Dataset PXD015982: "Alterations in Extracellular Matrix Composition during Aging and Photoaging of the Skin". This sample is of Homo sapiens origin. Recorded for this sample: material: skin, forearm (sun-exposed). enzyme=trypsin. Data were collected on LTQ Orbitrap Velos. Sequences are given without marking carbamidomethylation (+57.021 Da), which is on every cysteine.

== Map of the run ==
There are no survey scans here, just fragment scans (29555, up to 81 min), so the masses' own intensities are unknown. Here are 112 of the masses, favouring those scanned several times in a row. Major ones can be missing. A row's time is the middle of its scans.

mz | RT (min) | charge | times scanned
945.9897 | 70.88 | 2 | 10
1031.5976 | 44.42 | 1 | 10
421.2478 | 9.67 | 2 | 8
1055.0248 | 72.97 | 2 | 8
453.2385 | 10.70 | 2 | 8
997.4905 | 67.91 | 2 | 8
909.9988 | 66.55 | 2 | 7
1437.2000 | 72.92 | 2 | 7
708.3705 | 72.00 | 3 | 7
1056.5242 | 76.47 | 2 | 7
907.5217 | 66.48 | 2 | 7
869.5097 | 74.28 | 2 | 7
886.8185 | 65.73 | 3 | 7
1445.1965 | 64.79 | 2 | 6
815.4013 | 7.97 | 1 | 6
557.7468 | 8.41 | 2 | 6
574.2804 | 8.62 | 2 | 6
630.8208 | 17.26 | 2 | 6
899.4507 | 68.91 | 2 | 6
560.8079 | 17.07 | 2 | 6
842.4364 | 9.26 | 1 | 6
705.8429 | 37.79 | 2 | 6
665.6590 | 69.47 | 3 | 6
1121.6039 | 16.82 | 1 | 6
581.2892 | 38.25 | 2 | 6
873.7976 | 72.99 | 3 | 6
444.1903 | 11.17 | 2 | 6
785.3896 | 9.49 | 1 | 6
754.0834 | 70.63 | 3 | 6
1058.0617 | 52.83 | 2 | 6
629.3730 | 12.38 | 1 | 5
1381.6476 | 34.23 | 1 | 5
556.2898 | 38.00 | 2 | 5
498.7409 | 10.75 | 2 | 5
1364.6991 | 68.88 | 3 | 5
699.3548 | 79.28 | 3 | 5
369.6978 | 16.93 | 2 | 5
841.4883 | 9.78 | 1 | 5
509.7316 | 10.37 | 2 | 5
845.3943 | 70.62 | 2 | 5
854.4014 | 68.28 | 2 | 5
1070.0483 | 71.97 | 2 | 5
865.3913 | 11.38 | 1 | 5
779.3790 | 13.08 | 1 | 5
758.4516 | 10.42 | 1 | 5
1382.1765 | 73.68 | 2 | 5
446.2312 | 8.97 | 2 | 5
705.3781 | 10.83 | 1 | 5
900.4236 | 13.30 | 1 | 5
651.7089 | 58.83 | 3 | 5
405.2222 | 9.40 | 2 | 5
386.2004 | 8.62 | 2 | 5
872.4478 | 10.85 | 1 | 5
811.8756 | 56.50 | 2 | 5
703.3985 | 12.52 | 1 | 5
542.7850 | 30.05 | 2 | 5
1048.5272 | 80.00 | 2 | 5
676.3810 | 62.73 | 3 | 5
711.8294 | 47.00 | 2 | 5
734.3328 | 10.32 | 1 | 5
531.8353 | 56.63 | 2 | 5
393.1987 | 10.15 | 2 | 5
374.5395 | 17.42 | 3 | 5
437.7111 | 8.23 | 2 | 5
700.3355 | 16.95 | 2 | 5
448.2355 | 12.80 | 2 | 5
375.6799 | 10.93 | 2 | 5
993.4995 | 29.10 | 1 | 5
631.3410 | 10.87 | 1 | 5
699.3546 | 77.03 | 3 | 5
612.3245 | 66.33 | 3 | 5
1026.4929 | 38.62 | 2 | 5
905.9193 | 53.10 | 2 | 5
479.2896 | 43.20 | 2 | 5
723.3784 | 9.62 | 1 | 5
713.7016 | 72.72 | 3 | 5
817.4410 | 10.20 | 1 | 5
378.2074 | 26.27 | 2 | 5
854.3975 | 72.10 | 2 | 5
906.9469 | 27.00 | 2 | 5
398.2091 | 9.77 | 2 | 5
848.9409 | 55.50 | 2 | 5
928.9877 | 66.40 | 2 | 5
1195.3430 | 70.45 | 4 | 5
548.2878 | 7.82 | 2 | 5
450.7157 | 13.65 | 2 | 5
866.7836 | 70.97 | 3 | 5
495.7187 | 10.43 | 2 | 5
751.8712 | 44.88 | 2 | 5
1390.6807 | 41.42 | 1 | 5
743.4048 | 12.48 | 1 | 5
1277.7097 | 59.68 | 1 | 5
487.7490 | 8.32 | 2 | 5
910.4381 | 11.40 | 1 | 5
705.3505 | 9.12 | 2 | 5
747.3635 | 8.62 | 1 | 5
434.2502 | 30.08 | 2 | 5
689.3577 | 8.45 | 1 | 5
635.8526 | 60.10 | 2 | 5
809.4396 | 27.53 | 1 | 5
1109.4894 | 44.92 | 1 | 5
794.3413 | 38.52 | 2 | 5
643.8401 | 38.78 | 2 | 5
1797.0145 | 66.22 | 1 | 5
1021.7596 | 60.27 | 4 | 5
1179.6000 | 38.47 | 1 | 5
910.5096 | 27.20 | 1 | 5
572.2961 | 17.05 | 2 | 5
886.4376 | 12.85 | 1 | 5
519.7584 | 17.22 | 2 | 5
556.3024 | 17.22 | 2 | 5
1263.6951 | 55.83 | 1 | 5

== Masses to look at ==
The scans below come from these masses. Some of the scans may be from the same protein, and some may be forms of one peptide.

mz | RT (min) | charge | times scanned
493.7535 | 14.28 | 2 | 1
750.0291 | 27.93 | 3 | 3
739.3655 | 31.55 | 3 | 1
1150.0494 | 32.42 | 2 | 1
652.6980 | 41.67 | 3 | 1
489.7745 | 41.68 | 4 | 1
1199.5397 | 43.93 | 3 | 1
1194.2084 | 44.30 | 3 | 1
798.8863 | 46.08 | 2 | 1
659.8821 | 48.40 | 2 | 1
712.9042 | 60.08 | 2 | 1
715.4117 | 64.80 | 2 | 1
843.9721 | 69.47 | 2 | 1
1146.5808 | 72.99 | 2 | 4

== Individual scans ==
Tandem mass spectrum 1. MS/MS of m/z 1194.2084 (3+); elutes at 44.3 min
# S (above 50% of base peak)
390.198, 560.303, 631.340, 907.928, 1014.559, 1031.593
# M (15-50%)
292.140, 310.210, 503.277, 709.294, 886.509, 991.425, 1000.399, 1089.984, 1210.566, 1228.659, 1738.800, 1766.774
Assigned peaks: 390.198 y4, 503.277 y5 +I, 560.303 y6 +G, 631.340 y7 +A, 886.509 y10 +AAI, 1014.559 y12 +GA, 907.928 y20²⁺, 1210.566 y27²⁺, 709.294 b8, 991.425 b11 +PGQ, 1766.774 b20, 292.140 internal-PGH
Matches:
* GSEGSPGHPGQP(ox)GPP(ox)GPP(ox)GAP(ox)GPCCGGVGAAAIAGIGGEK [0.30]
* none of these [0.70]

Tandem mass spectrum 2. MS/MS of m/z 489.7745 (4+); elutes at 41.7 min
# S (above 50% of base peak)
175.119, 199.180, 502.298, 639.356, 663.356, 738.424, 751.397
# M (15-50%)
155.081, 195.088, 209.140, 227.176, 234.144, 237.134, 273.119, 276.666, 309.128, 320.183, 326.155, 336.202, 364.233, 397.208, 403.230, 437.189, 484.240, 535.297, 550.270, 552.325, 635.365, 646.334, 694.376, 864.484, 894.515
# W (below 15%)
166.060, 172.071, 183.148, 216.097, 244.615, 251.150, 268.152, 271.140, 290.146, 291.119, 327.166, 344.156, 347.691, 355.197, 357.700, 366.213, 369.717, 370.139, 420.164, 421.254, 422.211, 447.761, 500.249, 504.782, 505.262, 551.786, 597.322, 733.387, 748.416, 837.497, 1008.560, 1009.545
Assigned peaks: 175.119 y1 +R, 290.146 y2 +D, 403.230 y3 +I, 502.298 y4 +V, 639.356 y5 +H, 320.183 y5²⁺, 738.424 y6 +V, 369.717 y6²⁺, 837.497 y7 +V, 894.515 y8 +G, 447.761 y8²⁺, 1008.560 y9 +N, 504.782 y9²⁺, 227.176 b2 +II, 364.233 b3 +H, 421.254 b4 +G, 535.297 b5 +N, 268.152 b5²⁺, 663.356 b6 +Q, 273.119 y2-NH3, 646.334 b6-NH3, 551.786 b11-NH3²⁺, 199.180 a2, 635.365 a6, 172.071 internal-GN, 195.088 internal-HG, 209.140 internal-VH-CO, 216.097 internal-TN, 237.134 internal-VH, 251.150 internal-IH, 271.140 internal-NGV, 309.128 internal-HGN, 336.202 internal-VVH, 344.156 internal-ATNG, 437.189 internal-HGNQ
Matches:
* IIHGNQIATNGVVHVIDR [0.99]
Likely interfering peptide: ILGPLSYSK (2+, m/z 489.29): 234.144 y2, 397.208 y3, 484.240 y4, 597.322 y5, 694.376 y6, 751.397 y7, 864.484 y8

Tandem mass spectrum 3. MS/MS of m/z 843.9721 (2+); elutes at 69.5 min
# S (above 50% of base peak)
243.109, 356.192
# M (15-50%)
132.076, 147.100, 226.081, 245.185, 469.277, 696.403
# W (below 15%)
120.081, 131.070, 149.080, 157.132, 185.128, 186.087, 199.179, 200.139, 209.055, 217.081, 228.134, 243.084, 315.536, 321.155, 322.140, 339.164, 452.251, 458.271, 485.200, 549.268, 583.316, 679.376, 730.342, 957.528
Assigned peaks: -
Matches: not identified

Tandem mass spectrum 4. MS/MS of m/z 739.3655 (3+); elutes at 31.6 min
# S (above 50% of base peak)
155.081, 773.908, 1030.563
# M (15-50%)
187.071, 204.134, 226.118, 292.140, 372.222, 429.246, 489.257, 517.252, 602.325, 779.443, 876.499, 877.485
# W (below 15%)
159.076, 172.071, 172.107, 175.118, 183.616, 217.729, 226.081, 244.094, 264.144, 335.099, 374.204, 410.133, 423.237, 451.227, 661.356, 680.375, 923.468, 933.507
Assigned peaks: 204.134 y2 +GK, 372.222 y4 +PA, 429.246 y5 +G, 779.443 y9, 876.499 y10 +P, 933.507 y11 +G, 1030.563 y12 +P, 661.356 y15²⁺ +PGH, 773.908 y18²⁺ +PGA, 187.071 b2 +GE, 159.076 a2, 155.081 internal-PG, 172.071 internal-NG, 226.081 internal-EN-H2O, 226.118 internal-PGA, 244.094 internal-EN, 292.140 internal-PGH, 451.227 internal-PGAPGA, 517.252 internal-PGAPGH
Matches:
* GENGSPGAPGAPGHPGPPGPVGPAGK [0.90]

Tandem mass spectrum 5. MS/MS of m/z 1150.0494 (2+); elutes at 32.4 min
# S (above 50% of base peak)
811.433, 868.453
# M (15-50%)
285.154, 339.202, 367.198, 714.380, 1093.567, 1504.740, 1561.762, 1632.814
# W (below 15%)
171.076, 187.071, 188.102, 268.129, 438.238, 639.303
Assigned peaks: 714.380 y7, 811.433 y8 +P, 868.453 y9 +G, 1093.567 y12 +GPA, 1504.740 y17, 1561.762 y18 +G, 1632.814 y19 +A, 187.071 b2 +GE, 171.076 internal-P(ox)G, 268.129 internal-GPP(ox), 285.154 internal-QGV, 367.198 internal-PP(ox)GV, 438.238 internal-PP(ox)GVA
Matches:
* GEGGPP(ox)GVAGPP(ox)GGSGPAGPP(ox)GP(ox)QGVK [0.35]
* none of these [0.65]

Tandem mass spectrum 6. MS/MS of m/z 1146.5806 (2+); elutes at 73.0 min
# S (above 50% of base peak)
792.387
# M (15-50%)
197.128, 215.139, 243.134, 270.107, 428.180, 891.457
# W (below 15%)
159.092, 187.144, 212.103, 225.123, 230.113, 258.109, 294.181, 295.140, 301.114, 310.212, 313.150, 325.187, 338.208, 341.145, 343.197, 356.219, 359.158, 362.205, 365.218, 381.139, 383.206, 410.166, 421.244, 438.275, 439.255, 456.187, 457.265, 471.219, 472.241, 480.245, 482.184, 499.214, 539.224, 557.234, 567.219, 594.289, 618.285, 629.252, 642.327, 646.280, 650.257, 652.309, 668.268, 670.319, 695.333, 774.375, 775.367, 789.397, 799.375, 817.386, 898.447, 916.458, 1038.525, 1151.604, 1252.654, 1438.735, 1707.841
Assigned peaks: 294.181 y2 +FK, 365.218 y3 +A, 480.245 y4 +D, 594.289 y5 +N, 695.333 y6 +T, 792.387 y7 +P, 891.457 y8 +V, 1038.525 y9 +F, 1151.604 y10 +L, 1252.654 y11 +T, 1438.735 y12 +W, 1707.841 y15 +PGD, 243.134 b2 +EL, 356.219 b3 +L, 457.265 b4 +T, 774.375 y7-H2O, 775.367 y7-NH3, 225.123 b2-H2O, 338.208 b3-H2O, 439.255 b4-H2O, 215.139 a2, 197.128 internal-VP, 212.103 internal-TQ-H2O, 230.113 internal-TQ, 270.107 internal-PGD, 295.140 internal-PTN-H2O, 301.114 internal-NDA, 313.150 internal-PTN, 325.187 internal-LTQ-H2O, 343.197 internal-LTQ, 362.205 internal-TLF, 428.180 internal-PTND, 456.187 internal-PGDW, 499.214 internal-PTNDA, 557.234 internal-PGDWT, 646.280 internal-PTNDAF, 670.319 internal-PGDWTL, 159.092 imm W
Matches:
* ELLTQPGDWTLFVPTNDAFK [0.99]

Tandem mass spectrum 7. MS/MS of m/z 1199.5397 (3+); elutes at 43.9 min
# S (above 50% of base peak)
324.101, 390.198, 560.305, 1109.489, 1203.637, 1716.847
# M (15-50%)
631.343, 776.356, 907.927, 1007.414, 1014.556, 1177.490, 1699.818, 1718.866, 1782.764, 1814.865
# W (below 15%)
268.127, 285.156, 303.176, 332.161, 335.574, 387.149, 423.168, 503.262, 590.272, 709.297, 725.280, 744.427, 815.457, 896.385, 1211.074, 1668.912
Assigned peaks: 390.198 y4, 560.305 y6 +GI, 631.343 y7 +A, 744.427 y8 +I, 815.457 y9 +A, 1014.556 y12 +GAA, 1814.865 y20, 907.927 y20²⁺, 725.280 b8, 1007.414 b11 +PGQ, 1177.490 b13 +P(ox)G, 1782.764 b20, 268.127 internal-P(ox)GP, 285.156 internal-GVGA, 387.149 internal-EGSP(ox)
Matches:
* GSEGSP(ox)GHPGQP(ox)GPP(ox)GPP(ox)GAP(ox)GPCCGGVGAAAIAGIGGEK [0.30]
* none of these [0.70]

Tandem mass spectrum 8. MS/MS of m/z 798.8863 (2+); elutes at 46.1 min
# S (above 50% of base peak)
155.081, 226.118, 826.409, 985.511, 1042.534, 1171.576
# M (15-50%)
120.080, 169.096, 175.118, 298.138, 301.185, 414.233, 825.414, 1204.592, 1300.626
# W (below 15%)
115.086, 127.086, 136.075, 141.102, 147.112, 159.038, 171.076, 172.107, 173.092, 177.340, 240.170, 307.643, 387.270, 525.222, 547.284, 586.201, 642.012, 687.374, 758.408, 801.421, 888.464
Assigned peaks: 175.118 y1 +R, 387.270 y3 +VL, 801.421 y7, 888.464 y8 +S, 985.511 y9 +P, 1042.534 y10 +G, 1171.576 y11 +E, 1300.626 y12 +E, 226.118 b3 +AGP, 127.086 internal-GP-CO, 141.102 internal-PA-CO, 155.081 internal-GP, 169.096 internal-PA, 298.138 internal-PAE
Matches:
* AGPAEEGPSGPMEVLR [0.99]

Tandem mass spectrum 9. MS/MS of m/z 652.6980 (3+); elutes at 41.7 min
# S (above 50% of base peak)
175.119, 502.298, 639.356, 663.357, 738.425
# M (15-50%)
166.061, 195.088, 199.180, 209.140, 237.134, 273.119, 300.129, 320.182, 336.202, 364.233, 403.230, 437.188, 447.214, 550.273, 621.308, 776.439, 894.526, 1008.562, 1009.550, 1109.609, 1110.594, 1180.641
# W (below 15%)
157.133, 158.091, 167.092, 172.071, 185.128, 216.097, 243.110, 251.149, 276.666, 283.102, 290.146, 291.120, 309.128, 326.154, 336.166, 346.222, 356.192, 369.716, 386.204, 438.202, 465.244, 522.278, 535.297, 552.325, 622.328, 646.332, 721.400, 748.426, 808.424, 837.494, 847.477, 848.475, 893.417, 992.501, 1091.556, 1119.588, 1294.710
The same neutral mass as scan 2, in a different charge state and at about the same time. Shared peaks include that scan's y3, y4, y5, y5²⁺, y6, y6²⁺, y7 and y9.
Assigned peaks: 175.119 y1 +R, 290.146 y2 +D, 403.230 y3 +I, 502.298 y4 +V, 639.356 y5 +H, 320.182 y5²⁺, 738.425 y6 +V, 369.716 y6²⁺, 837.494 y7 +V, 1008.562 y9 +NG, 1109.609 y10 +T, 1180.641 y11 +A, 364.233 b3 +IIH, 535.297 b5 +GN, 663.357 b6 +Q, 776.439 b7 +I, 847.477 b8 +A, 1119.588 b11 +TNG, 158.091 y1-NH3, 273.119 y2-NH3, 386.204 y3-NH3, 622.328 y5-NH3, 721.400 y6-NH3, 346.222 b3-H2O, 646.332 b6-NH3, 199.180 a2, 157.133 internal-IA-CO, 167.092 internal-HG-CO, 172.071 internal-GN, 185.128 internal-IA, 195.088 internal-HG, 209.140 internal-VH-CO, 216.097 internal-TN, 237.134 internal-VH, 243.110 internal-NQ, 251.149 internal-IH, 300.129 internal-GNQ, 309.128 internal-HGN, 336.202 internal-VVH, 356.192 internal-NQI, 437.188 internal-HGNQ, 465.244 internal-HVID, 848.475 b8 13C
Matches:
* IIHGNQIATNGVVHVIDR [0.99]

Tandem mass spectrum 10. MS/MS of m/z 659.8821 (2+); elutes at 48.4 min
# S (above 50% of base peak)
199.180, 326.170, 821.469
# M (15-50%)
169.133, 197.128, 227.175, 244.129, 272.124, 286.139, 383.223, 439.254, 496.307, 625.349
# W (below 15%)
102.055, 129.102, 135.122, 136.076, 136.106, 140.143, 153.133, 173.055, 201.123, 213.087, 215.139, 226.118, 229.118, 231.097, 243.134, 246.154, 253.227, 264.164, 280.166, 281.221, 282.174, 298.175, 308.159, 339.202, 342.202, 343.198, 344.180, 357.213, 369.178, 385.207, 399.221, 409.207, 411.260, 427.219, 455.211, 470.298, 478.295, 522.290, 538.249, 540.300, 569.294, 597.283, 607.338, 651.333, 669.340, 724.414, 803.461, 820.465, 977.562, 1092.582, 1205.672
Assigned peaks: 153.133 y1 +K(+6), 282.174 y2 +E, 383.223 y3 +T, 496.307 y4 +I, 625.349 y5 +E, 724.414 y6 +V, 821.469 y7 +P, 977.562 y9 +GV, 1092.582 y10 +D, 1205.672 y11 +I, 227.175 b2 +II, 342.202 b3 +D, 399.221 b4 +G, 135.122 y1-H2O, 136.106 y1-NH3, 264.164 y2-H2O, 478.295 y4-H2O, 607.338 y5-H2O, 803.461 y7-H2O, 199.180 a2, 169.133 internal-VP-CO, 173.055 internal-DG, 197.128 internal-VP, 201.123 internal-ID-CO, 213.087 internal-TE-H2O, 215.139 internal-IT, 229.118 internal-ID, 231.097 internal-TE, 243.134 internal-EI, 272.124 internal-DGV, 286.139 internal-IDG, 308.159 internal-PVE-H2O, 326.170 internal-PVE, 344.180 internal-EIT, 369.178 internal-DGVP, 385.207 internal-IDGV, 439.254 internal-PVEI, 540.300 internal-PVEIT, 669.340 internal-PVEITE, 102.055 imm E
Matches:
* IIDGVPVEITEK(+6) [0.99]

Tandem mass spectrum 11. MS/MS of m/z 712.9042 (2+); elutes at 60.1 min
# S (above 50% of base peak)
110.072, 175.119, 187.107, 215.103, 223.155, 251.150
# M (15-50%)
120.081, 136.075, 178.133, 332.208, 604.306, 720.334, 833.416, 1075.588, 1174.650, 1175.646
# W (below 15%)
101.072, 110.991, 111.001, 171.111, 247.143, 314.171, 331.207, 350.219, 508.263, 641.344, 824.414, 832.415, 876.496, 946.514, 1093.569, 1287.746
Assigned peaks: 175.119 y1 +R, 876.496 y7, 1075.588 y9 +AQ, 1174.650 y10 +V, 1287.746 y11 +L, 251.150 b2 +HL, 350.219 b3 +V, 332.208 b3-H2O, 223.155 a2, 171.111 internal-VA, 101.072 imm Q, 110.072 imm H, 120.081 imm F, 1175.646 y10 13C
Matches:
* HLVAQLAQEIFR [0.90]

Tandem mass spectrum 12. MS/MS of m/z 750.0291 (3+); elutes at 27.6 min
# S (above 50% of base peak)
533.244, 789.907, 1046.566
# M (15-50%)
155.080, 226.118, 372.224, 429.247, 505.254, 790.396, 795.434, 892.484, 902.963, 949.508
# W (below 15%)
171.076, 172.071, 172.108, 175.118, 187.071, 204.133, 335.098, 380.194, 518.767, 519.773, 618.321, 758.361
Assigned peaks: 204.133 y2 +GK, 372.224 y4 +PA, 429.247 y5 +G, 795.434 y9, 892.484 y10 +P, 949.508 y11 +G, 1046.566 y12 +P, 789.907 y18²⁺, 187.071 b2 +GE, 155.080 internal-PG, 171.076 internal-P(ox)G, 172.071 internal-NG, 226.118 internal-PGA, 533.244 internal-P(ox)GAPGH
Matches:
* GENGSPGAP(ox)GAPGHPGPP(ox)GPVGPAGK [0.15]
* GENGSPGAPGAP(ox)GHPGPP(ox)GPVGPAGK [0.15]
* none of these [0.70]
Same sequence; the site is what is uncertain.

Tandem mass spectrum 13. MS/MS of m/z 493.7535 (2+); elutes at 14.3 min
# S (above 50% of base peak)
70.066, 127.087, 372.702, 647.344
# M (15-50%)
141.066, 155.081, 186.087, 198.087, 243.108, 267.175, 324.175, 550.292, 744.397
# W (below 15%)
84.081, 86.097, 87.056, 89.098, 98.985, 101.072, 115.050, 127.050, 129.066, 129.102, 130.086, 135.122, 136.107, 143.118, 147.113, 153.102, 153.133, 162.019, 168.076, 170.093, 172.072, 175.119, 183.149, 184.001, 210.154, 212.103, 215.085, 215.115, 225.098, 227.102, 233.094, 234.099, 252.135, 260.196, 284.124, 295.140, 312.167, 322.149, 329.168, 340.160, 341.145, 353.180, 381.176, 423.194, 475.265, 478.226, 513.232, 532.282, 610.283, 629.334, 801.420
Assigned peaks: 153.133 y1 +K(+6), 210.154 y2 +G, 267.175 y3 +G, 550.292 y6 +GPE, 647.344 y7 +P, 324.175 y7²⁺, 744.397 y8 +P, 372.702 y8²⁺, 801.420 y9 +G, 115.050 b2 +GG, 186.087 b3 +A, 243.108 b4 +G, 340.160 b5 +P, 135.122 y1-H2O, 136.107 y1-NH3, 532.282 y6-H2O, 629.334 y7-H2O, 168.076 b3-H2O, 225.098 b4-H2O, 322.149 b5-H2O, 87.056 a2, 215.115 a4, 312.167 a5, 101.072 internal-GA-CO, 127.087 internal-GP-CO, 129.066 internal-GA, 155.081 internal-GP, 227.102 internal-PE, 252.135 internal-GPP, 284.124 internal-GPE, 341.145 internal-GPEG, 381.176 internal-PGPE, 478.226 internal-PPGPE, 70.066 imm P
Matches:
* GGAGPPGPEGGK(+6) [0.99]

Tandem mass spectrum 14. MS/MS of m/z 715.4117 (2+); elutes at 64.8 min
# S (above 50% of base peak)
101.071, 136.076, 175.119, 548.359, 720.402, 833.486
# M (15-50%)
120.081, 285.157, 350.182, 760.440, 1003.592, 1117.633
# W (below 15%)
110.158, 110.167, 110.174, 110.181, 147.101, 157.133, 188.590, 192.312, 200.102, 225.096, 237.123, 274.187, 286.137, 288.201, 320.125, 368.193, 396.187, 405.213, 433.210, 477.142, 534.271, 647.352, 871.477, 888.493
Assigned peaks: 175.119 y1 +R, 288.201 y2 +I, 548.359 y4 +FI, 720.402 y6 +GD, 833.486 y7 +L, 1003.592 y9 +GI, 1117.633 y10 +N, 157.133 a2, 200.102 internal-AQ, 285.157 internal-NGI, 286.137 internal-LGD, 320.125 internal-GDF, 433.210 internal-LGDF, 101.071 imm Q, 120.081 imm F
Matches:
* IAQNGILGDFIIR [0.99]

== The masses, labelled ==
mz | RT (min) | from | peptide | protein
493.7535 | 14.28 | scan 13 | GGAGPPGPEGGK(+6) | COL3A1
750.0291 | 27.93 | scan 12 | GENGSPGAP(ox)GAPGHPGPP(ox)GPVGPAGK (only a guess) | COL3A1, if the peptide is right
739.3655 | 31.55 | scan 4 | GENGSPGAPGAPGHPGPPGPVGPAGK | COL3A1
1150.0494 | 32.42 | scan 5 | GEGGPP(ox)GVAGPP(ox)GGSGPAGPP(ox)GP(ox)QGVK (only a guess) | COL3A1, if the peptide is right
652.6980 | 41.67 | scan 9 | IIHGNQIATNGVVHVIDR | POSTN
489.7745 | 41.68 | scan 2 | IIHGNQIATNGVVHVIDR | POSTN
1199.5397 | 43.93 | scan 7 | GSEGSP(ox)GHPGQP(ox)GPP(ox)GPP(ox)GAP(ox)GPCCGGVGAAAIAGIGGEK (only a guess) | COL3A1, if the peptide is right
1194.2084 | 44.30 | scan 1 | GSEGSPGHPGQP(ox)GPP(ox)GPP(ox)GAP(ox)GPCCGGVGAAAIAGIGGEK (only a guess) | COL3A1, if the peptide is right
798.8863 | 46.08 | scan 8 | AGPAEEGPSGPMEVLR | FAM83H
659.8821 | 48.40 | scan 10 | IIDGVPVEITEK(+6) | POSTN
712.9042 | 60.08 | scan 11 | HLVAQLAQEIFR | ADAMTSL1
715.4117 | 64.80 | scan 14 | IAQNGILGDFIIR | ITIH5
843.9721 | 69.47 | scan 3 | unlabelled | -
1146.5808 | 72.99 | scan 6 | ELLTQPGDWTLFVPTNDAFK | POSTN

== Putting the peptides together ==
- Scans 2, 6, 9 and 10: 3 peptides of Periostin (POSTN, Q15063). These scans cover residues 211-228, 523-542 and 736-747 of its 836 residues.
- Scans 4 and 13: 2 peptides of Collagen alpha-1(III) chain (COL3A1, P02461). These scans cover residues 696-707 and 1035-1060 of its 1466 residues. Scans 1, 5, 7 and 12 may belong here too.